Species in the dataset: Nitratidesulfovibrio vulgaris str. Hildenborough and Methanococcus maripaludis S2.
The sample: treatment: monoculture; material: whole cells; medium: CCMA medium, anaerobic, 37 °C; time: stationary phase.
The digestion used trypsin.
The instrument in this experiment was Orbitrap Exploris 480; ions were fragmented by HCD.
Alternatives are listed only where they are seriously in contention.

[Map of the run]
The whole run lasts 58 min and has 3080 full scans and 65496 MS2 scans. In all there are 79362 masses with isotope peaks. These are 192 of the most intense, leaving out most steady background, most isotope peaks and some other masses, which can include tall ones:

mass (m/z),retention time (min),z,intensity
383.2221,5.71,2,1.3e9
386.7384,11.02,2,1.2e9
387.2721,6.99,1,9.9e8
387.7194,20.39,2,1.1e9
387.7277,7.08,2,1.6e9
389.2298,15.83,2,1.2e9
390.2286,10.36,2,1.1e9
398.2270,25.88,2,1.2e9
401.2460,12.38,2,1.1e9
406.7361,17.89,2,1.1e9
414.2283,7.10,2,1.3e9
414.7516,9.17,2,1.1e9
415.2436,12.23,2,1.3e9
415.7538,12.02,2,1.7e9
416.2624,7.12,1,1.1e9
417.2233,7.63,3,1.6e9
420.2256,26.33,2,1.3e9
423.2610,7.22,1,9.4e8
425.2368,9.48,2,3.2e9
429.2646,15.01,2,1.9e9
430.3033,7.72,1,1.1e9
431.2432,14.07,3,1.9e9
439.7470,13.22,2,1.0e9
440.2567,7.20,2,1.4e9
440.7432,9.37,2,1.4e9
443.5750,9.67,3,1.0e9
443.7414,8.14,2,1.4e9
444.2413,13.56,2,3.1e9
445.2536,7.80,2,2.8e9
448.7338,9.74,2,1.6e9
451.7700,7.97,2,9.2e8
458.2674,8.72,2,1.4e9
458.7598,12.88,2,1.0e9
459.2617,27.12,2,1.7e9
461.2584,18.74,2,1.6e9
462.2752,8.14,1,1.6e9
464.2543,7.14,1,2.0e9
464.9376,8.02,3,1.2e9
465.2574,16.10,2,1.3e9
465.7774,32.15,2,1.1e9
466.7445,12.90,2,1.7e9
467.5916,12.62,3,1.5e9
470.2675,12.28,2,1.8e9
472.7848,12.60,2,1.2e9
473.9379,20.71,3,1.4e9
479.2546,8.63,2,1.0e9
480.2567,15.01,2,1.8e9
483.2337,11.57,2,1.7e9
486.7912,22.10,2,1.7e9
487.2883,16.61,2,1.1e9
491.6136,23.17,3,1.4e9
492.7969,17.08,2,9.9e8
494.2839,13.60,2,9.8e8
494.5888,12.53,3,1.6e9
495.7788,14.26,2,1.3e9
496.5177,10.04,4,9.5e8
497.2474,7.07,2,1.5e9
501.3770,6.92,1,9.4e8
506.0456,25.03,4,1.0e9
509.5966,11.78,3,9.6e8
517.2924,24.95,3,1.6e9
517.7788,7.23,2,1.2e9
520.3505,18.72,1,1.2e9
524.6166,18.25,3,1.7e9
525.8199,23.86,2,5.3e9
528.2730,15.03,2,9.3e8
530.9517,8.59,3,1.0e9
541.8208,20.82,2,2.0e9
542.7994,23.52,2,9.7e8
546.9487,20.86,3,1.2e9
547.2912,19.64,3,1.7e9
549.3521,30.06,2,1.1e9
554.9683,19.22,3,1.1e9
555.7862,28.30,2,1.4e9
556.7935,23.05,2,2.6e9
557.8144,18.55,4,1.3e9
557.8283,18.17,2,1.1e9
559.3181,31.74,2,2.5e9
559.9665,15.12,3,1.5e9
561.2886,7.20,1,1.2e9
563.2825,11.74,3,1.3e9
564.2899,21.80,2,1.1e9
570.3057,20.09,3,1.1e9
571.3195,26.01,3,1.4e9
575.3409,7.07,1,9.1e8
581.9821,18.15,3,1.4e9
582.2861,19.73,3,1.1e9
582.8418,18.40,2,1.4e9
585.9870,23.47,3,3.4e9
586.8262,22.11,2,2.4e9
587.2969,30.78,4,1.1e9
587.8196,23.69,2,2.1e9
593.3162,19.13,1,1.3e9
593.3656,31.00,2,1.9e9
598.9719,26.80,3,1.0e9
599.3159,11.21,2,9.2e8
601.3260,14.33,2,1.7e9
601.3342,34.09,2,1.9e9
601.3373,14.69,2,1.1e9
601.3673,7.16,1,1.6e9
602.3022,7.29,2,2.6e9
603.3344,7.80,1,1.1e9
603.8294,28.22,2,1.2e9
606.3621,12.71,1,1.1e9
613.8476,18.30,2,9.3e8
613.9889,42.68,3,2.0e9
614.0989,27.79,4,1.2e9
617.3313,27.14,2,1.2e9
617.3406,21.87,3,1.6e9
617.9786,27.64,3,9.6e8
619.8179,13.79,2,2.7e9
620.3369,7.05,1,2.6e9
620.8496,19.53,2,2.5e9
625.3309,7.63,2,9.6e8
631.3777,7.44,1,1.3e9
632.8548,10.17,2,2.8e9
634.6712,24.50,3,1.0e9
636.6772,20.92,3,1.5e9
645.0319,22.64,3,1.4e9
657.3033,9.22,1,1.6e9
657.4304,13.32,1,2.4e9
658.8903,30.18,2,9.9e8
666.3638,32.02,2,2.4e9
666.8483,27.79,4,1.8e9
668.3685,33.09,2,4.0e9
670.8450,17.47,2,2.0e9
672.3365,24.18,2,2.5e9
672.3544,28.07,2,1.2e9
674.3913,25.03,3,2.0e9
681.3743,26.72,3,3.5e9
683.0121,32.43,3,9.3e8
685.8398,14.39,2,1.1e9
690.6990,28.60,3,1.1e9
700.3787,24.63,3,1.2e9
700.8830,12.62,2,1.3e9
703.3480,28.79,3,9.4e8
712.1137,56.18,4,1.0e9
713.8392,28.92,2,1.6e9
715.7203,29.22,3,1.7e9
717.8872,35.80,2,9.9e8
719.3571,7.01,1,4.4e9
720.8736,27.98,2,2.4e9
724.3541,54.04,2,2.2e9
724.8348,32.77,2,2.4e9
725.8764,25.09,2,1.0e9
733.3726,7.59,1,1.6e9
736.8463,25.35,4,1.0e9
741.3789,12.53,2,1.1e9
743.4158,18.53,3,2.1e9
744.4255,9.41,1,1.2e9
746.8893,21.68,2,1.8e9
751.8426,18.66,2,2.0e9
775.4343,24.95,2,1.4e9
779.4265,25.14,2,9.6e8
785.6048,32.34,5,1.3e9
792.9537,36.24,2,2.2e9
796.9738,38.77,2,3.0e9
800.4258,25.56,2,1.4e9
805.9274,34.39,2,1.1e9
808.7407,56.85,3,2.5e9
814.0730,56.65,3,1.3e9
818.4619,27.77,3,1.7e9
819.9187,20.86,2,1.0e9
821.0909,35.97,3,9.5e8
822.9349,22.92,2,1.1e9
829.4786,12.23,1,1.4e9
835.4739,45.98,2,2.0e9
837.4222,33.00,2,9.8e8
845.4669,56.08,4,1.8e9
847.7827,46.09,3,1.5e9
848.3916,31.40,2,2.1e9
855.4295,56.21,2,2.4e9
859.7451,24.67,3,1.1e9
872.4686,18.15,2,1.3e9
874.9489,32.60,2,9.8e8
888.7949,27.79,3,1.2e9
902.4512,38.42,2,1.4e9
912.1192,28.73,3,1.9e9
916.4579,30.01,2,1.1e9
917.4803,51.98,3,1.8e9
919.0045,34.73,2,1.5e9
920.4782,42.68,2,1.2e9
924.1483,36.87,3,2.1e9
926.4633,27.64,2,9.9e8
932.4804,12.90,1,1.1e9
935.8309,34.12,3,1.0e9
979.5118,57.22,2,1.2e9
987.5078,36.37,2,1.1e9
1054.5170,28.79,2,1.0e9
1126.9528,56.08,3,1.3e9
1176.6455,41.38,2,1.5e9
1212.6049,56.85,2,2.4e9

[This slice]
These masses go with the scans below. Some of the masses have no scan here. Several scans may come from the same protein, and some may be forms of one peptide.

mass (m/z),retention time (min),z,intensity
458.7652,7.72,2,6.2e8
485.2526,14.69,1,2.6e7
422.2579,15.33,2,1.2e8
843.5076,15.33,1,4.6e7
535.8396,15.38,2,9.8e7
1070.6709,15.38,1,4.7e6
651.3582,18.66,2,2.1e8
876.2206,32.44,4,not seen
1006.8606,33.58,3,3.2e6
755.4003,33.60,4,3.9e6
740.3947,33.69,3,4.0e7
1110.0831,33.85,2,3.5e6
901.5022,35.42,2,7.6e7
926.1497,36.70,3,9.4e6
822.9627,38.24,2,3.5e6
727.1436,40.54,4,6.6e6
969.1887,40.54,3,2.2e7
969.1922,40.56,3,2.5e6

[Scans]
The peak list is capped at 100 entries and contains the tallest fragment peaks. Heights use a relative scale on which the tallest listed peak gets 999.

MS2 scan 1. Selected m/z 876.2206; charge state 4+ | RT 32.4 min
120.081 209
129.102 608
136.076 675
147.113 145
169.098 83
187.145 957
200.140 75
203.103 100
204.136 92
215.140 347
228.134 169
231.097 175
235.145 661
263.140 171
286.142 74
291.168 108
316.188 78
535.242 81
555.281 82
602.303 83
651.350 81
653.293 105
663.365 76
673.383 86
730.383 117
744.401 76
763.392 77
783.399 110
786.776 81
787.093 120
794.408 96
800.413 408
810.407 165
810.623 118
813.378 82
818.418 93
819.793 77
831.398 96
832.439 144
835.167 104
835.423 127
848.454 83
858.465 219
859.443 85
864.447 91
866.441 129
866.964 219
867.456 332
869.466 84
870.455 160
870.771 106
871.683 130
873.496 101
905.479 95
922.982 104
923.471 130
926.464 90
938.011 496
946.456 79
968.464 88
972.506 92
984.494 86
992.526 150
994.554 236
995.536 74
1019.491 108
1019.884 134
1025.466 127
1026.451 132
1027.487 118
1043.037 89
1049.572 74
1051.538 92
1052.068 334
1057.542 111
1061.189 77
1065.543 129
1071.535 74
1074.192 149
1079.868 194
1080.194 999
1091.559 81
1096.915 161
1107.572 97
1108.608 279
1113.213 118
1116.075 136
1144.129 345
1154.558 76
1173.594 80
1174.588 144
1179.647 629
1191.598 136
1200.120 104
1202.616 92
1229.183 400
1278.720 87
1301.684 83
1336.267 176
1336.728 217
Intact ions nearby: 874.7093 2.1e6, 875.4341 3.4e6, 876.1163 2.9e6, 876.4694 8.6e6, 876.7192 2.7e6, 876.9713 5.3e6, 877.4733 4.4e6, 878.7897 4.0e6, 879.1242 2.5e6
Ion assignments: 129.10 -> y_1-H2O, 147.11 -> y_1, 187.15 -> a_2, 204.14 -> y_2, 215.14 -> b_2, 228.13 -> internal GLG, 286.14 -> internal DGL, 316.19 -> b_3, 651.35 -> y_13^2, 663.37 -> y_19^3, 786.78 -> y_23^3, 819.79 -> y_24^3, 831.40 -> b_8, 873.50 -> y_9, 938.01 -> y_18^2, 994.55 -> y_19^2, 1019.88 -> y_30^3, 1027.49 -> b_10-H2O, 1052.07 -> y_20^2, 1108.61 -> y_21^2, 1144.13 -> y_22^2, 1179.65 -> y_23^2, 1229.18 -> y_24^2, 1278.72 -> y_25^2
Rank 1: TITETDGLDVVAAIDIPNHPKKGQDVGELTGLGK
How sure: firm, 99%
Competing matches: none in contention
From: 4-hydroxy-tetrahydrodipicolinate reductase (dapB, Q6LYR5)

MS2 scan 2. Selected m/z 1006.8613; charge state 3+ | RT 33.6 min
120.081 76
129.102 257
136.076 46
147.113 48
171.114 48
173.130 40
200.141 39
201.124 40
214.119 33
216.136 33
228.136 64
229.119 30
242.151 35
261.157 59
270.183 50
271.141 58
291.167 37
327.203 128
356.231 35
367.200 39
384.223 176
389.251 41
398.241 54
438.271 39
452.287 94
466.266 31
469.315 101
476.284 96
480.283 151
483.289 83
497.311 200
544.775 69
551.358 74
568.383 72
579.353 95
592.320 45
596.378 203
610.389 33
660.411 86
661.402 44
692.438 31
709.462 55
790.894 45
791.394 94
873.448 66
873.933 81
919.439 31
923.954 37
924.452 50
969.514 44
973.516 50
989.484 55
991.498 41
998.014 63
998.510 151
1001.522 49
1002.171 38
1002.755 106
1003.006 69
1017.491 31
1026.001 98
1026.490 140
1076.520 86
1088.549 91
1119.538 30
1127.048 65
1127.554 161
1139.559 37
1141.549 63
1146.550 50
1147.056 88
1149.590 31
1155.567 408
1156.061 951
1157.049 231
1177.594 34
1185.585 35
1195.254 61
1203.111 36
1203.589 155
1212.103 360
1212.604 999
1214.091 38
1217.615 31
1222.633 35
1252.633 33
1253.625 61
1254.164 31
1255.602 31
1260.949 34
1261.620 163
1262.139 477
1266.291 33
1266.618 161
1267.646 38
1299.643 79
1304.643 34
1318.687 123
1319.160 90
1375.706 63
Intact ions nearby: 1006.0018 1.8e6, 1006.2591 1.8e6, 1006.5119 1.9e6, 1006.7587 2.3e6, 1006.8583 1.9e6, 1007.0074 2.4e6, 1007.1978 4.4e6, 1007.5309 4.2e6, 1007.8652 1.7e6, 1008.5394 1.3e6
Ion assignments: 120.08 -> Imm-F, 129.10 -> y_1-H2O, 147.11 -> y_1, 171.11 -> b_2, 261.16 -> y_2, 270.18 -> b_3, 271.14 -> internal GVN, 327.20 -> internal VNL, 356.23 -> a_4, 367.20 -> b_4-NH3, 384.22 -> b_4, 389.25 -> y_3, 469.32 -> a_5, 476.28 -> y_4, 480.28 -> b_5-NH3, 497.31 -> b_5, 568.38 -> a_6, 579.35 -> b_6-NH3, 596.38 -> b_6, 660.41 -> y_6, 692.44 -> b_7-NH3, 709.46 -> b_7, 923.95 -> y_16^2, 924.45 -> y_16^2 iso1, 1026.00 -> y_18^2, 1076.52 -> y_19^2, 1127.05 -> y_20^2, 1127.55 -> y_20^2 iso1, 1146.55 -> y_10-H2O, 1147.06 -> y_21-NH3^2, 1155.57 -> y_21^2, 1156.06 -> y_21^2 iso1, 1203.59 -> y_22-NH3^2, 1212.10 -> y_22^2, 1212.60 -> y_22^2 iso1, 1252.63 -> y_23-H2O^2
Rank 1: LGVNLVIGTTGFTPEQRAEMEDAISKNK
How sure: firm, 99%
Competing matches: none in contention
From: 4-hydroxy-tetrahydrodipicolinate reductase (dapB, Q6LYR5)

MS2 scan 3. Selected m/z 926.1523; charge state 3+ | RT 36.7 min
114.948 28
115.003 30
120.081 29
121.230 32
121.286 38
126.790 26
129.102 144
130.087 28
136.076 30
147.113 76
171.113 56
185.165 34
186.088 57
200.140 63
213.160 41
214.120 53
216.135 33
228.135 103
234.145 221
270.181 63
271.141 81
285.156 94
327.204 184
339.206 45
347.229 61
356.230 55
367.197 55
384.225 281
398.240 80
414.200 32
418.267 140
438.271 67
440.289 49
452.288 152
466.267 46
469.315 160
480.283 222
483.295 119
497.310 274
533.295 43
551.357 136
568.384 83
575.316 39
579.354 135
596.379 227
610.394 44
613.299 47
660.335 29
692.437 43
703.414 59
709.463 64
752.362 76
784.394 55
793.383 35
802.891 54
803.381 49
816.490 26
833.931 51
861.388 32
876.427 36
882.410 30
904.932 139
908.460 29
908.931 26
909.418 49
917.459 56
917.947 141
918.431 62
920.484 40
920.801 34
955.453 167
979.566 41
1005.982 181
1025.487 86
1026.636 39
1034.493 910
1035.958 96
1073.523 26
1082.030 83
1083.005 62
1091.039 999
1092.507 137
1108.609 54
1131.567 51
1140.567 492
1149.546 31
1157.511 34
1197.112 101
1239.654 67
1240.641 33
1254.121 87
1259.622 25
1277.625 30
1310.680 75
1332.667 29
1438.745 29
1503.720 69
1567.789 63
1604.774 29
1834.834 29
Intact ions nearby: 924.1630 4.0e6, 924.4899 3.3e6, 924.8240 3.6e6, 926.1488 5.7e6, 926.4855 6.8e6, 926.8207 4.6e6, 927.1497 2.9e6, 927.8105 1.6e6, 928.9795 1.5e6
Relative to scan 2, the neutral mass is about 242.13 Da lighter. Recurring here: scan 2's b_2, b_3, b_4, b_5, b_6, b_7 and y_1. Moved by the same mass, divided by the ion's charge: scan 2's y_16^2 to 802.89 (y_14^2 here), y_18^2 to 904.93 (y_16^2 here), y_19^2 to 955.45 (y_17^2 here), y_20^2 to 1005.98 (y_18^2 here), y_21^2 to 1034.49 (y_19^2 here).
Ion assignments: 120.08 -> Imm-F, 129.10 -> y_1-H2O, 130.09 -> y_1-NH3, 147.11 -> y_1, 171.11 -> b_2, 185.17 -> internal LV-CO, 200.14 -> internal NL-CO, 213.16 -> internal LV, 214.12 -> internal VN, 216.14 -> y_2-H2O, 228.14 -> internal NL, 234.15 -> y_2, 270.18 -> b_3, 271.14 -> internal GVN, 327.20 -> internal VNL, 347.23 -> y_3, 356.23 -> a_4, 367.20 -> b_4-NH3, 384.23 -> b_4, 418.27 -> y_4, 440.29 -> internal NLVI, 469.32 -> a_5, 480.28 -> b_5-NH3, 497.31 -> b_5, 533.30 -> y_5, 568.38 -> a_6, 579.35 -> b_6-NH3, 596.38 -> b_6, 692.44 -> b_7-NH3, 709.46 -> b_7, 752.36 -> y_13^2, 793.38 -> y_7, 802.89 -> y_14^2, 876.43 -> y_15^2, 904.93 -> y_16^2, 920.48 -> p-NH3^3, 955.45 -> y_17^2, 1005.98 -> y_18^2, 1025.49 -> y_19-H2O^2, 1034.49 -> y_19^2, 1082.03 -> y_20-H2O^2, 1091.04 -> y_20^2, 1131.57 -> y_10-H2O, 1140.57 -> y_21^2, 1149.55 -> y_10, 1197.11 -> y_22^2, 1254.12 -> y_23^2, 1259.62 -> y_11-H2O, 1277.63 -> y_11, 1503.72 -> y_13, 1604.77 -> y_14
Rank 1: LGVNLVIGTTGFTPEQRAEMEDAISK
How sure: firm, 99%
Competing matches: none in contention
From: 4-hydroxy-tetrahydrodipicolinate reductase (dapB, Q6LYR5)

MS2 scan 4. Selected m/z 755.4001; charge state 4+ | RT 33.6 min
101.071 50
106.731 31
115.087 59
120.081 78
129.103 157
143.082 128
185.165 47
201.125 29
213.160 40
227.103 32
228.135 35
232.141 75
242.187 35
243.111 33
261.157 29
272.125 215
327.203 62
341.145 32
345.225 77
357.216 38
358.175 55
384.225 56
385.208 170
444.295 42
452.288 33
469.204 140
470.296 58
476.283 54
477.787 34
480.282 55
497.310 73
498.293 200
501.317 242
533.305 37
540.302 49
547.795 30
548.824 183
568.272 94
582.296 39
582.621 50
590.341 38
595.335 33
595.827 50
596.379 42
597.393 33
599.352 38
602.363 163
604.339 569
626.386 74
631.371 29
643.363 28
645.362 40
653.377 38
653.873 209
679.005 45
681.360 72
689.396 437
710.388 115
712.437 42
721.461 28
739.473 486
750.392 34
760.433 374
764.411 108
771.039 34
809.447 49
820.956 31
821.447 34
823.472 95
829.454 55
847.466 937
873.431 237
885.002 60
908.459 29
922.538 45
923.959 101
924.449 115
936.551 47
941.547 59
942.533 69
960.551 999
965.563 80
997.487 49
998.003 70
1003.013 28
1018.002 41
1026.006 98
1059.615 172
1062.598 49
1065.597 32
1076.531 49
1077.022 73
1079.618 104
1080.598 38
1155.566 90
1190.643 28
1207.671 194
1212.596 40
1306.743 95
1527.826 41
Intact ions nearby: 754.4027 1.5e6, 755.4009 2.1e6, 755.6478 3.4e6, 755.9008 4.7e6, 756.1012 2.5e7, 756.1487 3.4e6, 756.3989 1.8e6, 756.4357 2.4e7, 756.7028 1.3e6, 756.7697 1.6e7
Same neutral mass as scan 2, in a different charge state and at about the same time. The peaks in common include that scan's b_5, b_6, y_2, y_4, y_16^2, y_18^2, y_19^2 and y_21^2.
Ion assignments: 101.07 -> Imm-Q, 120.08 -> Imm-F, 129.10 -> y_1-H2O, 242.19 -> a_3, 261.16 -> y_2, 384.23 -> b_4, 476.28 -> y_4, 480.28 -> b_5-NH3, 497.31 -> b_5, 582.62 -> y_15^3, 596.38 -> b_6, 873.43 -> y_15^2, 923.96 -> y_16^2, 997.49 -> y_17^2, 1026.01 -> y_18^2, 1076.53 -> y_19^2, 1155.57 -> y_21^2
Rank 1: LGVNLVIGTTGFTPEQRAEMEDAISKNK
How sure: good, 90%
Competing matches: none in contention
From: 4-hydroxy-tetrahydrodipicolinate reductase (dapB, Q6LYR5)
Probable second peptide in the scan: AAELLKIPENQVLSASTGVIGR (3+, m/z 756.10): 143.08 -> b_2, 232.14 -> y_2, 272.13 -> b_3, 345.23 -> y_3, 385.21 -> b_4, 444.30 -> y_4, 498.29 -> b_5, 501.32 -> y_5, 602.36 -> y_6, 626.39 -> b_6, 689.40 -> y_7, 739.47 -> b_7, 760.43 -> y_8, 847.47 -> y_9, 960.55 -> y_10, 1059.62 -> y_11, 1079.62 -> b_10, 1207.67 -> b_11, 1306.74 -> b_12, 1527.83 -> y_15

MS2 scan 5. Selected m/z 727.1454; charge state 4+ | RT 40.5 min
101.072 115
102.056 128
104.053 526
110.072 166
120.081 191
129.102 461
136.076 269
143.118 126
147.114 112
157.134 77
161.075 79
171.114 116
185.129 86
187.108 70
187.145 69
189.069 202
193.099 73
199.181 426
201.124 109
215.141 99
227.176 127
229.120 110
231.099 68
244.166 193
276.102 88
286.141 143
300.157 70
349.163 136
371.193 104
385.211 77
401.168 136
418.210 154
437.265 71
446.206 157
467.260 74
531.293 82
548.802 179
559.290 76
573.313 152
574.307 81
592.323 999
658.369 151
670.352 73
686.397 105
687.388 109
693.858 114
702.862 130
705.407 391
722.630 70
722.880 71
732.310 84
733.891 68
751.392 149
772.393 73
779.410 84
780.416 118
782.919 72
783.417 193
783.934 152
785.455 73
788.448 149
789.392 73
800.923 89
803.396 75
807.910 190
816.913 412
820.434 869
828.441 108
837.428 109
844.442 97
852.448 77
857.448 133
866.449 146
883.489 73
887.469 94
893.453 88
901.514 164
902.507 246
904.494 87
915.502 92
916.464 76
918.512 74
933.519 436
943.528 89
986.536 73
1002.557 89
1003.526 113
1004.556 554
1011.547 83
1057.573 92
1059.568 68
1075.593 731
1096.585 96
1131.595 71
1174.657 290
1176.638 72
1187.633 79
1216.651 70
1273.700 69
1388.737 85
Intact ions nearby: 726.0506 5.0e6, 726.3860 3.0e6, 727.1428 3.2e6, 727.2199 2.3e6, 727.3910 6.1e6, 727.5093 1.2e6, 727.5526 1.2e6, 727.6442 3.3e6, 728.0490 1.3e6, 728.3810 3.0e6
Ion assignments: 102.06 -> Imm-E, 104.05 -> Imm-M, 110.07 -> Imm-H, 129.10 -> y_1-H2O, 143.12 -> internal GI-CO, 147.11 -> y_1, 157.13 -> internal AI-CO, 161.08 -> a_2, 171.11 -> internal GI, 185.13 -> internal AI, 187.15 -> internal TI-CO, 189.07 -> b_2, 199.18 -> internal II-CO, 201.12 -> internal LD-CO, 215.14 -> internal TI, 227.18 -> internal II, 229.12 -> internal LD, 231.10 -> internal TE, 244.17 -> y_2, 276.10 -> b_3, 286.14 -> internal DGL, 300.16 -> internal AID, 349.16 -> internal PNH, 371.19 -> internal AAID, 385.21 -> internal GLDV, 401.17 -> internal DGLD, 418.21 -> a_5, 446.21 -> b_5, 467.26 -> y_8^2, 559.29 -> b_6, 592.32 -> y_5, 658.37 -> y_25^4, 670.35 -> b_7-NH3, 687.39 -> b_7, 693.86 -> b_14-H2O^2, 702.86 -> b_14^2, 705.41 -> y_6, 722.63 -> p-H2O^4, 722.88 -> p-NH3^4, 788.45 -> b_8, 803.40 -> y_7-NH3, 807.91 -> b_16-H2O^2, 816.91 -> b_16^2, 820.43 -> y_7, 828.44 -> y_16-H2O^2, 857.45 -> b_17-H2O^2, 866.45 -> b_17^2, 901.51 -> b_9, 915.50 -> y_8-H2O, 933.52 -> y_8, 986.54 -> y_9-H2O, 1002.56 -> b_10, 1004.56 -> y_9, 1057.57 -> y_10-H2O, 1059.57 -> y_20^2, 1075.59 -> y_10, 1131.60 -> b_11, 1174.66 -> y_11, 1388.74 -> y_13
Rank 1: MGSGIIKTITETDGLDVVAAIDIPNHPK
How sure: firm, 99%
Competing matches: none in contention
From: 4-hydroxy-tetrahydrodipicolinate reductase (dapB, Q6LYR5)

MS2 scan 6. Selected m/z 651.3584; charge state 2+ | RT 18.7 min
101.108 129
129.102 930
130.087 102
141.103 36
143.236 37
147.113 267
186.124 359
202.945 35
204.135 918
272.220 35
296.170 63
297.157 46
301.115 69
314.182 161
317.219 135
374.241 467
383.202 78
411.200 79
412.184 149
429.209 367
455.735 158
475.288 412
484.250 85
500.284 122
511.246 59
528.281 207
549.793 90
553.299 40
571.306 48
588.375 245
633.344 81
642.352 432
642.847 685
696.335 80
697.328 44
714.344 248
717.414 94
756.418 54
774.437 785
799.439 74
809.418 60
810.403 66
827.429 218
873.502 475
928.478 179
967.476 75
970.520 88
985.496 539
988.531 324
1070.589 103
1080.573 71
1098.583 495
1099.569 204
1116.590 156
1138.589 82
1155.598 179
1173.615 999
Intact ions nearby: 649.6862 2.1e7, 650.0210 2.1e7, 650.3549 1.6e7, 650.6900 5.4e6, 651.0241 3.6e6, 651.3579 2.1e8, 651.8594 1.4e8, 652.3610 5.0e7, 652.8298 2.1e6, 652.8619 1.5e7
Relative to scan 1, this peptide measures about 2200.15 Da lighter. Shared peaks include that scan's y_1, y_2 and y_9.
Ion assignments: 101.11 -> a_1, 129.10 -> y_1-H2O, 130.09 -> y_1-NH3, 147.11 -> y_1, 186.12 -> b_2, 204.14 -> y_2, 296.17 -> b_3-H2O, 297.16 -> b_3-NH3, 301.12 -> internal GQD, 314.18 -> b_3, 317.22 -> y_3, 374.24 -> y_4, 411.20 -> b_4-H2O, 412.18 -> b_4-NH3, 429.21 -> b_4, 455.74 -> b_9-H2O^2, 475.29 -> y_5, 484.25 -> b_10-H2O^2, 500.28 -> a_5, 511.25 -> b_5-NH3, 528.28 -> b_5, 549.79 -> b_11^2, 588.38 -> y_6, 642.35 -> p-H2O^2, 642.85 -> p-NH3^2, 696.34 -> b_7-H2O, 714.34 -> b_7, 717.41 -> y_7, 756.42 -> y_8-H2O, 774.44 -> y_8, 809.42 -> b_8-H2O, 810.40 -> b_8-NH3, 827.43 -> b_8, 873.50 -> y_9, 928.48 -> b_9, 967.48 -> b_10-H2O, 970.52 -> y_10-H2O, 985.50 -> b_10, 988.53 -> y_10, 1070.59 -> a_11, 1080.57 -> b_11-H2O, 1098.58 -> b_11, 1099.57 -> y_11-NH3, 1116.59 -> y_11, 1155.60 -> b_12, 1173.62 -> y_12
Rank 1: KGQDVGELTGLGK
How sure: firm, 99%
Competing matches: none in contention
From: 4-hydroxy-tetrahydrodipicolinate reductase (dapB, Q6LYR5)

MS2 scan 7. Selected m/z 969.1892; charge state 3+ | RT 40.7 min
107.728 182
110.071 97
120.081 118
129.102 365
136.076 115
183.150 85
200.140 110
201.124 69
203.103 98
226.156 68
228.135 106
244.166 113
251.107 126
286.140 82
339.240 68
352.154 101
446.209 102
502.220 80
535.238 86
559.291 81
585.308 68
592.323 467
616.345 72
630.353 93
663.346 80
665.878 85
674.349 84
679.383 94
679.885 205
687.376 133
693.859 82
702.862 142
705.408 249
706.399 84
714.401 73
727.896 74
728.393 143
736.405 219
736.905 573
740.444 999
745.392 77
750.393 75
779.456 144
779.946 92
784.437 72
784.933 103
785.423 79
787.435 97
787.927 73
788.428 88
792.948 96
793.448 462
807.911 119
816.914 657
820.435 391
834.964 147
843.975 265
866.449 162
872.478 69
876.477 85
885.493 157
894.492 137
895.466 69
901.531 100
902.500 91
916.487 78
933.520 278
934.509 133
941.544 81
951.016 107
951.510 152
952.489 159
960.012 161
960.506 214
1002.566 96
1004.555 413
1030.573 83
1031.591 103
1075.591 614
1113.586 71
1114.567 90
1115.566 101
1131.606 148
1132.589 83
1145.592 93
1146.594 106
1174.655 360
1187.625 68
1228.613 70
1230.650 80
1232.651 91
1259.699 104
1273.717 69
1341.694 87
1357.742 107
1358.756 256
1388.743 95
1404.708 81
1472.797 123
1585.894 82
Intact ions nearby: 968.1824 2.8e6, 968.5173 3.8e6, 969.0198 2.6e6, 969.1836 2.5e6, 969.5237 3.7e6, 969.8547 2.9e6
The same neutral mass as scan 5, at another charge and at about the same time. Shared peaks include scan 5's y_5, y_6, y_7, y_8, y_9, y_10, y_11 and y_13.
Ion assignments: 110.07 -> Imm-H, 129.10 -> y_1-H2O, 226.16 -> y_2-H2O, 244.17 -> y_2, 286.14 -> internal DGL, 446.21 -> b_5, 559.29 -> b_6, 592.32 -> y_5, 674.35 -> b_13^2, 687.38 -> b_7, 693.86 -> b_14-H2O^2, 702.86 -> b_14^2, 705.41 -> y_6, 750.39 -> b_15-H2O^2, 779.95 -> y_15^2, 788.43 -> b_8, 807.91 -> b_16-H2O^2, 816.91 -> b_16^2, 820.44 -> y_7, 866.45 -> b_17^2, 901.53 -> b_9, 916.49 -> y_8-NH3, 933.52 -> y_8, 951.51 -> b_19^2, 952.49 -> y_18^2, 1002.57 -> b_10, 1004.56 -> y_9, 1075.59 -> y_10, 1113.59 -> b_11-H2O, 1114.57 -> b_11-NH3, 1115.57 -> b_11-NH3 iso1, 1131.61 -> b_11, 1174.66 -> y_11, 1230.65 -> y_23^2, 1232.65 -> b_12, 1273.72 -> y_12, 1388.74 -> y_13, 1404.71 -> b_14
Rank 1: MGSGIIKTITETDGLDVVAAIDIPNHPK
How sure: firm, 99%
Competing matches: none in contention
From: 4-hydroxy-tetrahydrodipicolinate reductase (dapB, Q6LYR5)

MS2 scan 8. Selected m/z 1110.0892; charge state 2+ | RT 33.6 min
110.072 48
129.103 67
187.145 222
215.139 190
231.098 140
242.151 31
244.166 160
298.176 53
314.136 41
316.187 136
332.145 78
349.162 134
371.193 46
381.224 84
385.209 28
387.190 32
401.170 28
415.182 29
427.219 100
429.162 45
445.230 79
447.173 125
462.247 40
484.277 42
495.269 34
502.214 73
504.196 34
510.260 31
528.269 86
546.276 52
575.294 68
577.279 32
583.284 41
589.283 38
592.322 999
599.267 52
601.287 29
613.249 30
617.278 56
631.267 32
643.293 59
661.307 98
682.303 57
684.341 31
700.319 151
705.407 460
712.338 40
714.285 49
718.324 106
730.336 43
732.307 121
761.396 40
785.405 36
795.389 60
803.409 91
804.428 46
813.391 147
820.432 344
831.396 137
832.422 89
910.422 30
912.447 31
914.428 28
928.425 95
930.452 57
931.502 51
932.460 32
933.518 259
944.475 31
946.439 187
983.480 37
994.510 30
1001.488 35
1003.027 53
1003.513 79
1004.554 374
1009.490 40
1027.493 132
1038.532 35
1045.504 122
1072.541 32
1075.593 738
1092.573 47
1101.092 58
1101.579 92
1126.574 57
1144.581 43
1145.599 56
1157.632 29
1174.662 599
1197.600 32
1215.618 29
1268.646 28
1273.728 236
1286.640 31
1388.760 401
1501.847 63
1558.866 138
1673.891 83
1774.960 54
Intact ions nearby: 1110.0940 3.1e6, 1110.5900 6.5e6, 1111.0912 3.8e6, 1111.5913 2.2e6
Relative to scan 7, this peptide measures about 686.38 Da lighter. Shared peaks include scan 7's y_6, y_7, y_8, y_9, y_10, y_11, y_12 and y_13. Moved by the same mass: that scan's b_10 to 316.19 (b_3 here), b_11 to 445.23 (b_4 here), b_12 to 546.28 (b_5 here), b_14 to 718.32 (b_7 here).
Ion assignments: 110.07 -> Imm-H, 129.10 -> y_1-H2O, 187.15 -> a_2, 215.14 -> b_2, 231.10 -> internal TE, 242.15 -> internal VAA, 244.17 -> y_2, 298.18 -> b_3-H2O, 314.14 -> internal TET-H2O, 316.19 -> b_3, 332.15 -> internal TET, 349.16 -> internal PNH, 371.19 -> internal AAID, 381.22 -> y_3, 385.21 -> internal GLDV, 387.19 -> internal TDGL, 401.17 -> internal DGLD, 427.22 -> b_4-H2O, 445.23 -> b_4, 447.17 -> internal TETD, 462.25 -> internal IPNH, 495.27 -> y_4, 528.27 -> b_5-H2O, 546.28 -> b_5, 575.29 -> y_5-NH3, 592.32 -> y_5, 643.29 -> b_6-H2O, 661.31 -> b_6, 700.32 -> b_7-H2O, 705.41 -> y_6, 718.32 -> b_7, 803.41 -> y_7-NH3, 820.43 -> y_7, 928.43 -> b_9-H2O, 933.52 -> y_8, 946.44 -> b_9, 994.51 -> y_19-NH3^2, 1003.03 -> y_19^2, 1004.55 -> y_9, 1027.49 -> b_10-H2O, 1045.50 -> b_10, 1075.59 -> y_10, 1101.58 -> p-NH3^2, 1126.57 -> b_11-H2O, 1144.58 -> b_11, 1157.63 -> y_11-NH3, 1174.66 -> y_11, 1197.60 -> b_12-H2O, 1215.62 -> b_12, 1268.65 -> b_13-H2O, 1273.73 -> y_12, 1286.64 -> b_13, 1388.76 -> y_13, 1501.85 -> y_14, 1558.87 -> y_15, 1673.89 -> y_16
Rank 1: TITETDGLDVVAAIDIPNHPK
How sure: firm, 99%
Competing matches: none in contention
From: 4-hydroxy-tetrahydrodipicolinate reductase (dapB, Q6LYR5)

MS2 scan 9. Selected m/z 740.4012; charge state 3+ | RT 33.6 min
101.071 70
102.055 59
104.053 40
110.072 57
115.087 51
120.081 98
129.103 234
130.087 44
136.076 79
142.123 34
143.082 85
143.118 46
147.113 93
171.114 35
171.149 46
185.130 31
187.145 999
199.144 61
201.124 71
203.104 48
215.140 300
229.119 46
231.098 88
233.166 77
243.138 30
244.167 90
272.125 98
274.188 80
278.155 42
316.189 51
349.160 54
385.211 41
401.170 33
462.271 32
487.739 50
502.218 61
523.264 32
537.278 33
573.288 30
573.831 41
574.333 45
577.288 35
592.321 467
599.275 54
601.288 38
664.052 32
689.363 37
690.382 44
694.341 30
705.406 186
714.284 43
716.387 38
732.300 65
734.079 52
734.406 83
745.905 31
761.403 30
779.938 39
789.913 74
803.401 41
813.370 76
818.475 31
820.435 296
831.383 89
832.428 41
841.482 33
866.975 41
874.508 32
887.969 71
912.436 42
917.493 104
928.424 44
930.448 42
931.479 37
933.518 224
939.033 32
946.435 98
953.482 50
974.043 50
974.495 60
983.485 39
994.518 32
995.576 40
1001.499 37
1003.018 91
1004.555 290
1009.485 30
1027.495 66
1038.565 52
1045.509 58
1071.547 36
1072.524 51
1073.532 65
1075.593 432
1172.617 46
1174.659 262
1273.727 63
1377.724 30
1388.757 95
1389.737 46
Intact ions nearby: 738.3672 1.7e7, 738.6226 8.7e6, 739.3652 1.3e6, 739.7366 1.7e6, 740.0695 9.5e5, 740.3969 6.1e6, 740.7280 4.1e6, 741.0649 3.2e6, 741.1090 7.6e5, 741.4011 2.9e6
Same neutral mass as scan 8, at another charge and at about the same time. The peaks in common include that scan's y_7, y_8, y_9, y_10, y_11, y_12, y_13 and y_19^2.
Ion assignments: 102.06 -> Imm-E, 110.07 -> Imm-H, 115.09 -> internal AA-CO, 129.10 -> y_1-H2O, 130.09 -> y_1-NH3, 143.08 -> internal AA, 143.12 -> internal GL-CO, 147.11 -> y_1, 171.11 -> internal GL, 171.15 -> internal VV-CO, 185.13 -> internal AI, 187.15 -> a_2, 199.14 -> internal VV, 201.12 -> internal LD-CO, 203.10 -> internal TE-CO, 215.14 -> b_2, 229.12 -> internal LD, 231.10 -> internal TE, 244.17 -> y_2, 316.19 -> b_3, 349.16 -> internal PNH, 385.21 -> internal GLDV, 401.17 -> internal DGLD, 592.32 -> y_5, 705.41 -> y_6, 779.94 -> y_15^2, 803.40 -> y_7-NH3, 820.44 -> y_7, 887.97 -> y_17^2, 928.42 -> b_9-H2O, 933.52 -> y_8, 946.44 -> b_9, 1003.02 -> y_19^2, 1004.56 -> y_9, 1027.50 -> b_10-H2O, 1045.51 -> b_10, 1075.59 -> y_10, 1174.66 -> y_11, 1273.73 -> y_12, 1388.76 -> y_13
Rank 1: TITETDGLDVVAAIDIPNHPK
How sure: good, 90%
Competing matches: none in contention
From: 4-hydroxy-tetrahydrodipicolinate reductase (dapB, Q6LYR5)

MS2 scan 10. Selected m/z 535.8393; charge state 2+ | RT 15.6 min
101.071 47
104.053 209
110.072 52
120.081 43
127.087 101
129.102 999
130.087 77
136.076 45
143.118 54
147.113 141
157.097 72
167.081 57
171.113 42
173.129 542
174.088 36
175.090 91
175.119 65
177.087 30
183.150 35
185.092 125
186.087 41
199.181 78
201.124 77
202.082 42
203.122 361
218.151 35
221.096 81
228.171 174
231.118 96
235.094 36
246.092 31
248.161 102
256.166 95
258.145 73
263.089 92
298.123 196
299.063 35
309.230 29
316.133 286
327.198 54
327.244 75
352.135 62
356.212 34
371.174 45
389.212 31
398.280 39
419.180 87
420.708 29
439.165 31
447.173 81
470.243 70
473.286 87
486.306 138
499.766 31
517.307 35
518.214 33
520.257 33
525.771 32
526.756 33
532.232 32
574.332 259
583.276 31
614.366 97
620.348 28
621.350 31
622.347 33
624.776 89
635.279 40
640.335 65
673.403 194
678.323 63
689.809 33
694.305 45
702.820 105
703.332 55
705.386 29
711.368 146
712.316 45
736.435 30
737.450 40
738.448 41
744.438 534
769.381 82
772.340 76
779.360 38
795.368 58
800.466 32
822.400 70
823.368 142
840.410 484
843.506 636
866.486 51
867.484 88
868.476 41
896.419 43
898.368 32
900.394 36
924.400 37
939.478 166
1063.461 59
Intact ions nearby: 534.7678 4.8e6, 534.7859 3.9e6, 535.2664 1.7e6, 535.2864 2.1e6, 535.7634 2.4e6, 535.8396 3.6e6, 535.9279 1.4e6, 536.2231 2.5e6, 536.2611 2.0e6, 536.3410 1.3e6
Ion assignments: 175.12 -> y_1, 228.17 -> b_2, 258.15 -> internal VTG, 309.23 -> b_3-H2O, 327.24 -> b_3, 398.28 -> b_4, 473.29 -> y_5, 486.31 -> y_10^2, 574.33 -> y_6, 673.40 -> y_7, 744.44 -> y_8, 843.51 -> y_9
Rank 1: VKVAVTGALGR
How sure: firm, 99%
Competing matches: none in contention
From: 4-hydroxy-tetrahydrodipicolinate reductase (dapB, Q6LYR5)

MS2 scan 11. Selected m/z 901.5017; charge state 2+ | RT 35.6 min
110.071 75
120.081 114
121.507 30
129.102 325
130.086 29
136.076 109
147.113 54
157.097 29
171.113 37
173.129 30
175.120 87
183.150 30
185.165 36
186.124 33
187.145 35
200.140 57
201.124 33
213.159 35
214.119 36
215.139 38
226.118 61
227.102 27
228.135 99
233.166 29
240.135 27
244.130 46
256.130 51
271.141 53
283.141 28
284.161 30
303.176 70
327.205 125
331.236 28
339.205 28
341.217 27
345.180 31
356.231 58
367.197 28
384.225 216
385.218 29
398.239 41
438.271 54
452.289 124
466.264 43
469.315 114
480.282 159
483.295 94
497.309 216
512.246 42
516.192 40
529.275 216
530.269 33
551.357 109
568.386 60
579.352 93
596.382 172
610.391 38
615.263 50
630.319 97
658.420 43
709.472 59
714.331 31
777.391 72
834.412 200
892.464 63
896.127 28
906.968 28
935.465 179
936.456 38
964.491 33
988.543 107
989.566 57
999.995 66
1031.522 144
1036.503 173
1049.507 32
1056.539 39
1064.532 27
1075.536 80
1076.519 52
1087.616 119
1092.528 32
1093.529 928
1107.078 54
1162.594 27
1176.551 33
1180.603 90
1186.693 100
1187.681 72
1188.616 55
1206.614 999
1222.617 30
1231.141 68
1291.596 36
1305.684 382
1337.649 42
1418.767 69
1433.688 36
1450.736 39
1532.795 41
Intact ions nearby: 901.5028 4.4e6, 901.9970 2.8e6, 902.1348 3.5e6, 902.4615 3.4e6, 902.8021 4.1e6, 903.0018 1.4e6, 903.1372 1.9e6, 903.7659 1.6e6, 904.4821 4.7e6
Against scan 3, this peptide measures about 974.45 Da lighter. Recurring here: scan 3's b_2, b_4, b_5 and b_6. Shifted by that mass: that scan's y_11 to 303.18 (y_2 here), y_13 to 529.28 (y_4 here), y_14 to 630.32 (y_5 here).
Ion assignments: 120.08 -> Imm-F, 129.10 -> internal GV-CO, 157.10 -> internal GV, 171.11 -> b_2, 175.12 -> y_1, 185.17 -> internal LV-CO, 186.12 -> internal VN-CO, 200.14 -> internal NL-CO, 213.16 -> internal LV, 214.12 -> internal VN, 227.10 -> internal PE, 228.14 -> internal NL, 271.14 -> internal GVN, 303.18 -> y_2, 327.21 -> internal VNL, 356.23 -> a_4, 367.20 -> b_4-NH3, 384.23 -> b_4, 469.32 -> a_5, 480.28 -> b_5-NH3, 497.31 -> b_5, 512.25 -> y_4-NH3, 529.28 -> y_4, 568.39 -> a_6, 579.35 -> b_6-NH3, 596.38 -> b_6, 630.32 -> y_5, 777.39 -> y_6, 834.41 -> y_7, 935.47 -> y_8, 1036.50 -> y_9, 1093.53 -> y_10, 1206.61 -> y_11, 1305.68 -> y_12, 1418.77 -> y_13
Rank 1: LGVNLVIGTTGFTPEQR
How sure: firm, 99%
Competing matches: none in contention
From: 4-hydroxy-tetrahydrodipicolinate reductase (dapB, Q6LYR5)

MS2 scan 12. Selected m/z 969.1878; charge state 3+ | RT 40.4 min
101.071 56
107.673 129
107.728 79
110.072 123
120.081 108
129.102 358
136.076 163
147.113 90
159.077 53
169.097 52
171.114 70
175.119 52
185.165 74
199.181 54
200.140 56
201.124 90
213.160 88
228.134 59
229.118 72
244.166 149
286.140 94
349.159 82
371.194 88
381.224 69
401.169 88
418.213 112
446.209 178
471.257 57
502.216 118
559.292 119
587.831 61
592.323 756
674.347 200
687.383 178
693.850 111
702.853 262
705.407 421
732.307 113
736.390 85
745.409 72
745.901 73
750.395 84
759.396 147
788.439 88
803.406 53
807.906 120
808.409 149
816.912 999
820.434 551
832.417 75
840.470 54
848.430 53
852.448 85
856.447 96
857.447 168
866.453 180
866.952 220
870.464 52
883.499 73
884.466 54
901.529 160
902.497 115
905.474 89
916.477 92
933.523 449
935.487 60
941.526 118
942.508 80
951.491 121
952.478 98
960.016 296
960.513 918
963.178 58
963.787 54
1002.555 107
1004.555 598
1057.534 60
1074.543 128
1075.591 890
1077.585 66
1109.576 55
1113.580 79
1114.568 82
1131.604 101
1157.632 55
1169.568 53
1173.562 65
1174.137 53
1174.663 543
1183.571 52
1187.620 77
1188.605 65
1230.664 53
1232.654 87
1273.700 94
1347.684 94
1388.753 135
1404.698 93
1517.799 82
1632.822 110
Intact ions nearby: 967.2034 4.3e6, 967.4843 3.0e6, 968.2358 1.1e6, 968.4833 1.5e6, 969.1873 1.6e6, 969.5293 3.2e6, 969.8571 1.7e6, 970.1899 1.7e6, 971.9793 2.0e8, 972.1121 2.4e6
Same precursor as scan 7 and at about the same time. Shared peaks include scan 7's y_7, y_8, y_9, y_10, y_11, y_13, y_18^2 and y_23^2.
Ion assignments: 110.07 -> Imm-H, 129.10 -> y_1-H2O, 147.11 -> y_1, 171.11 -> internal GI, 201.12 -> internal LD-CO, 229.12 -> internal LD, 244.17 -> y_2, 286.14 -> internal DGL, 371.19 -> internal AAID, 381.22 -> y_3, 401.17 -> internal DGLD, 418.21 -> a_5, 446.21 -> b_5, 559.29 -> b_6, 587.83 -> y_11^2, 592.32 -> y_5, 674.35 -> b_13^2, 687.38 -> b_7, 693.85 -> b_14-H2O^2, 702.85 -> b_14^2, 705.41 -> y_6, 750.40 -> b_15-H2O^2, 759.40 -> b_15^2, 788.44 -> b_8, 803.41 -> y_7-NH3, 807.91 -> b_16-H2O^2, 808.41 -> b_16-NH3^2, 816.91 -> b_16^2, 820.43 -> y_7, 857.45 -> b_17-H2O^2, 866.45 -> b_17^2, 866.95 -> b_17^2 iso1, 883.50 -> b_9-H2O, 901.53 -> b_9, 916.48 -> y_8-NH3, 933.52 -> y_8, 942.51 -> b_19-H2O^2, 951.49 -> b_19^2, 952.48 -> y_18^2, 963.18 -> p-H2O^3, 1002.56 -> b_10, 1004.56 -> y_9, 1075.59 -> y_10, 1113.58 -> b_11-H2O, 1114.57 -> b_11-NH3, 1131.60 -> b_11, 1157.63 -> b_23^2, 1174.14 -> y_22^2, 1174.66 -> y_11, 1230.66 -> y_23^2, 1232.65 -> b_12, 1347.68 -> b_13, 1388.75 -> y_13, 1404.70 -> b_14, 1517.80 -> b_15, 1632.82 -> b_16
Rank 1: MGSGIIKTITETDGLDVVAAIDIPNHPK
How sure: firm, 99%
Competing matches: none in contention
From: 4-hydroxy-tetrahydrodipicolinate reductase (dapB, Q6LYR5)

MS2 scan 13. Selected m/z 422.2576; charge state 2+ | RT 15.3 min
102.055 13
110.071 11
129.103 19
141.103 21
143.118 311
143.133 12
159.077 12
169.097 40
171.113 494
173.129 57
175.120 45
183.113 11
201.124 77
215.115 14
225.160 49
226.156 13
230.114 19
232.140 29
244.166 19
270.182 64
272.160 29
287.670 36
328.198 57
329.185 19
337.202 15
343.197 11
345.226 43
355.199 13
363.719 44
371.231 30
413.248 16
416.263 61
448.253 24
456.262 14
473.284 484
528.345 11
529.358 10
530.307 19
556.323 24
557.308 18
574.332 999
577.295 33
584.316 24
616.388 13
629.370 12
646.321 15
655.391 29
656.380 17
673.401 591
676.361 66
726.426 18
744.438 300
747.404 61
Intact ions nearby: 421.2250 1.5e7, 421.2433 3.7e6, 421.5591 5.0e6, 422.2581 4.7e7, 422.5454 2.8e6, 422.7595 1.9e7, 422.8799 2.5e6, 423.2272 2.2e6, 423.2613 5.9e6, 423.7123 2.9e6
Relative to scan 10, this peptide measures about 227.16 Da lighter. Recurring here: that scan's y_1, y_5, y_6, y_7 and y_8. Moved by the same mass: that scan's b_4 to 171.11 (b_2 here).
Ion assignments: 143.12 -> a_2, 159.08 -> internal TG, 171.11 -> b_2, 173.13 -> internal VT-CO, 175.12 -> y_1, 183.11 -> internal VT-H2O, 201.12 -> internal VT, 215.12 -> y_2-NH3, 230.11 -> internal TGA, 232.14 -> y_2, 270.18 -> b_3, 272.16 -> internal AVT, 287.67 -> y_6^2, 328.20 -> y_3-NH3, 329.19 -> internal AVTG, 337.20 -> y_7^2, 343.20 -> internal TGAL, 345.23 -> y_3, 363.72 -> y_8-H2O^2, 371.23 -> b_4, 413.25 -> p-H2O^2, 416.26 -> y_4, 456.26 -> y_5-NH3, 473.28 -> y_5, 556.32 -> y_6-H2O, 557.31 -> y_6-NH3, 574.33 -> y_6, 655.39 -> y_7-H2O, 656.38 -> y_7-NH3, 673.40 -> y_7, 726.43 -> y_8-H2O, 744.44 -> y_8
Rank 1: VAVTGALGR
How sure: firm, 99%
Competing matches: none in contention
From: 4-hydroxy-tetrahydrodipicolinate reductase (dapB, Q6LYR5)

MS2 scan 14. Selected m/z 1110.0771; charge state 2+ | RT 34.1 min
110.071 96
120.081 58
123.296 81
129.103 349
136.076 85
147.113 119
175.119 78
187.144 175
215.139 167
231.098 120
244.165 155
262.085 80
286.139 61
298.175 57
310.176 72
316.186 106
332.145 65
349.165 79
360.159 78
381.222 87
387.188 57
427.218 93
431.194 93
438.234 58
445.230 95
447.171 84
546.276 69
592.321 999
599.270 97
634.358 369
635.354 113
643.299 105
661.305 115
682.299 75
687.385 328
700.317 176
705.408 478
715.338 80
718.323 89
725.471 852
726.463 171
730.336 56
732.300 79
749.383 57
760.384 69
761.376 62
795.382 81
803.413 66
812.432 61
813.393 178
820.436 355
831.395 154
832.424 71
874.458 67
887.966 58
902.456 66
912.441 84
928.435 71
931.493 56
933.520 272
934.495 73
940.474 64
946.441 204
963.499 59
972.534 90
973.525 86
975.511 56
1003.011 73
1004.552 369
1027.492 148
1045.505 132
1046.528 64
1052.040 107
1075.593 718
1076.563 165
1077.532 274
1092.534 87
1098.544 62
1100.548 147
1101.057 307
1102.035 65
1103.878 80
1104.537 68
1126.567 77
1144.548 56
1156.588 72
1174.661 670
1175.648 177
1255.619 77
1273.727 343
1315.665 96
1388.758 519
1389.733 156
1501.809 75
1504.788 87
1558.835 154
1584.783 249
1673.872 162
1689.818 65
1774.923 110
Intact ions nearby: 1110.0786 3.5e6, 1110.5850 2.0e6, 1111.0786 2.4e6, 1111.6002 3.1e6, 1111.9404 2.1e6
The same precursor as scan 8. Recurring here: scan 8's y_9, y_10, y_11, y_12, y_13, y_15, y_16 and y_19^2.
Ion assignments: 110.07 -> Imm-H, 129.10 -> y_1-H2O, 147.11 -> y_1, 187.14 -> a_2, 215.14 -> b_2, 231.10 -> internal TE, 244.17 -> y_2, 286.14 -> internal DGL, 298.18 -> b_3-H2O, 316.19 -> b_3, 332.15 -> internal TET, 381.22 -> y_3, 387.19 -> internal TDGL, 427.22 -> b_4-H2O, 445.23 -> b_4, 447.17 -> internal TETD, 546.28 -> b_5, 592.32 -> y_5, 643.30 -> b_6-H2O, 661.31 -> b_6, 700.32 -> b_7-H2O, 705.41 -> y_6, 718.32 -> b_7, 803.41 -> y_7-NH3, 813.39 -> b_8-H2O, 820.44 -> y_7, 831.40 -> b_8, 887.97 -> y_17^2, 928.44 -> b_9-H2O, 933.52 -> y_8, 946.44 -> b_9, 1003.01 -> y_19^2, 1004.55 -> y_9, 1027.49 -> b_10-H2O, 1045.51 -> b_10, 1075.59 -> y_10, 1101.06 -> p-H2O^2, 1126.57 -> b_11-H2O, 1174.66 -> y_11, 1273.73 -> y_12, 1388.76 -> y_13, 1501.81 -> y_14, 1558.84 -> y_15, 1673.87 -> y_16, 1774.92 -> y_17
Rank 1: TITETDGLDVVAAIDIPNHPK
How sure: good, 90%
Competing matches: none in contention
From: 4-hydroxy-tetrahydrodipicolinate reductase (dapB, Q6LYR5)

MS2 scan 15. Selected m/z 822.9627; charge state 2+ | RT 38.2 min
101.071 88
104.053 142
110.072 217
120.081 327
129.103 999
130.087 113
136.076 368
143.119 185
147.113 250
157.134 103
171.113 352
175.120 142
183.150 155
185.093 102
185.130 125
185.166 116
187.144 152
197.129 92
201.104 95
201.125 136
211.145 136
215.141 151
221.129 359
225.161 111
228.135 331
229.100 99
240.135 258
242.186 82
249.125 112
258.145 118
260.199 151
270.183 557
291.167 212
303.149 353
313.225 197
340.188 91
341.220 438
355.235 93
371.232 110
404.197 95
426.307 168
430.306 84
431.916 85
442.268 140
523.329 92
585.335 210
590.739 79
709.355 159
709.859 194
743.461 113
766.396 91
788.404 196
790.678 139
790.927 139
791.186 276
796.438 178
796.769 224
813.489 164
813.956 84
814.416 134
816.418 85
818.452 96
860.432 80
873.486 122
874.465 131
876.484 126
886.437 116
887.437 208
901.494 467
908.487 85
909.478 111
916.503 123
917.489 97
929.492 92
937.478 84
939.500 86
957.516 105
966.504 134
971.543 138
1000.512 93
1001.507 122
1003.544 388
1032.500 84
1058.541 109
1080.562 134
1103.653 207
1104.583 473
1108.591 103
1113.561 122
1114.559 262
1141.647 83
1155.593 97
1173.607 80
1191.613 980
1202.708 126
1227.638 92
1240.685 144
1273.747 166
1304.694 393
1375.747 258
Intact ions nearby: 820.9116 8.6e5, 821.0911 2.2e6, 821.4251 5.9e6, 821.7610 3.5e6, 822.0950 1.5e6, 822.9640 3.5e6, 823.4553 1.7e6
Ion assignments: 129.10 -> y_1-H2O, 130.09 -> y_1-NH3, 143.12 -> a_2, 147.11 -> y_1, 171.11 -> b_2, 228.14 -> internal GVA, 242.19 -> a_3, 260.20 -> y_2, 270.18 -> b_3, 313.23 -> a_4, 341.22 -> b_4, 371.23 -> internal VALS, 430.31 -> y_4, 523.33 -> b_6-H2O, 813.96 -> p-H2O^2, 916.50 -> y_8, 1003.54 -> y_9, 1104.58 -> y_10, 1173.61 -> y_11-H2O, 1191.61 -> y_11, 1304.69 -> y_12, 1375.75 -> y_13
Rank 1: IGVALSTSDELEAVLK
How sure: firm, 99%
Competing matches: none in contention
From: 4-hydroxy-tetrahydrodipicolinate reductase (dapB, Q6LYR5)

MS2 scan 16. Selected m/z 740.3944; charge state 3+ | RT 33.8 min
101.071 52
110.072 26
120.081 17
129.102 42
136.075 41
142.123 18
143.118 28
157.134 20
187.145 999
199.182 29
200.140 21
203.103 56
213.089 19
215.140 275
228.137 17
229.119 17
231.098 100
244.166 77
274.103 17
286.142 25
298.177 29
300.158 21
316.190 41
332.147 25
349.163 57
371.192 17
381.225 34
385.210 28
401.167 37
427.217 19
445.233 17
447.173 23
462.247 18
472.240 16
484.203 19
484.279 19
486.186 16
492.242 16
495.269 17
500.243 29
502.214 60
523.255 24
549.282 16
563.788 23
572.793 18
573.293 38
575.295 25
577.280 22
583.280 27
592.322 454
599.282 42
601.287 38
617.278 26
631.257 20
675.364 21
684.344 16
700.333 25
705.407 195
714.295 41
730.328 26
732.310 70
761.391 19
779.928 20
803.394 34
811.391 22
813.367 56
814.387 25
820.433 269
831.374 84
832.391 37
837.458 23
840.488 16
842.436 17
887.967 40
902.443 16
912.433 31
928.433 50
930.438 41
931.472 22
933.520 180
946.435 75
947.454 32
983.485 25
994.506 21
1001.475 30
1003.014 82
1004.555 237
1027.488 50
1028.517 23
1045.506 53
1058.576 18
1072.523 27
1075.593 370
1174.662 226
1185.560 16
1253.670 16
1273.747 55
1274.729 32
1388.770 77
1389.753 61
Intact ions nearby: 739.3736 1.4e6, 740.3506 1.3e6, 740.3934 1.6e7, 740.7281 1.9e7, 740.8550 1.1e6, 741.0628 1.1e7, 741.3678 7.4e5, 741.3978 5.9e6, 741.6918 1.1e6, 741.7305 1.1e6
The same neutral mass as scan 8, at another charge and at about the same time. Shared peaks include scan 8's y_5, y_6, y_7, y_8, y_9, y_10, y_11 and y_19^2.
Ion assignments: 110.07 -> Imm-H, 129.10 -> y_1-H2O, 187.15 -> a_2, 203.10 -> internal TE-CO, 213.09 -> internal TE-H2O, 215.14 -> b_2, 229.12 -> internal LD, 231.10 -> internal TE, 244.17 -> y_2, 274.10 -> internal TDG, 286.14 -> internal DGL, 298.18 -> b_3-H2O, 300.16 -> internal AID, 316.19 -> b_3, 332.15 -> internal TET, 349.16 -> internal PNH, 371.19 -> internal AAID, 381.23 -> y_3, 385.21 -> internal GLDV, 401.17 -> internal DGLD, 427.22 -> b_4-H2O, 445.23 -> b_4, 447.17 -> internal TETD, 462.25 -> internal IPNH, 495.27 -> y_4, 575.30 -> y_5-NH3, 592.32 -> y_5, 705.41 -> y_6, 779.93 -> y_15^2, 820.43 -> y_7, 887.97 -> y_17^2, 928.43 -> b_9-H2O, 933.52 -> y_8, 946.44 -> b_9, 994.51 -> y_19-NH3^2, 1003.01 -> y_19^2, 1004.56 -> y_9, 1027.49 -> b_10-H2O, 1028.52 -> b_20-NH3^2, 1045.51 -> b_10, 1075.59 -> y_10, 1174.66 -> y_11
Rank 1: TITETDGLDVVAAIDIPNHPK
How sure: firm, 99%
Competing matches: none in contention
From: 4-hydroxy-tetrahydrodipicolinate reductase (dapB, Q6LYR5)

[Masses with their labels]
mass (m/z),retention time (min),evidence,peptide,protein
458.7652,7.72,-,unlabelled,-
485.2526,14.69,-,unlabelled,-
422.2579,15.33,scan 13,VAVTGALGR,dapB
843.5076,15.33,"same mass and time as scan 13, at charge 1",VAVTGALGR,dapB
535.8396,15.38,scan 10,VKVAVTGALGR,dapB
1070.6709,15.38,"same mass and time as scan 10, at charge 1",VKVAVTGALGR,dapB
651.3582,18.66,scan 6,KGQDVGELTGLGK,dapB
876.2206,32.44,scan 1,TITETDGLDVVAAIDIPNHPKKGQDVGELTGLGK,dapB
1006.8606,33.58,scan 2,LGVNLVIGTTGFTPEQRAEMEDAISKNK,dapB
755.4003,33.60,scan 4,LGVNLVIGTTGFTPEQRAEMEDAISKNK,dapB
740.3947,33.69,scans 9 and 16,TITETDGLDVVAAIDIPNHPK,dapB
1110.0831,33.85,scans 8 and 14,TITETDGLDVVAAIDIPNHPK,dapB
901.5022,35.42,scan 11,LGVNLVIGTTGFTPEQR,dapB
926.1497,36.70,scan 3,LGVNLVIGTTGFTPEQRAEMEDAISK,dapB
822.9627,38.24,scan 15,IGVALSTSDELEAVLK,dapB
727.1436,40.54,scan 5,MGSGIIKTITETDGLDVVAAIDIPNHPK,dapB
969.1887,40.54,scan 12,MGSGIIKTITETDGLDVVAAIDIPNHPK,dapB
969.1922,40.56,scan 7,MGSGIIKTITETDGLDVVAAIDIPNHPK,dapB

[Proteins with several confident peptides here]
- Scans 1, 2, 3, 4, 5, 6, 7, 8, 9, 10, 11, 12, 13, 14, 15 and 16: 10 peptides of 4-hydroxy-tetrahydrodipicolinate reductase (dapB, Q6LYR5). These scans cover residues 2-69 and 95-122 of its 270 residues.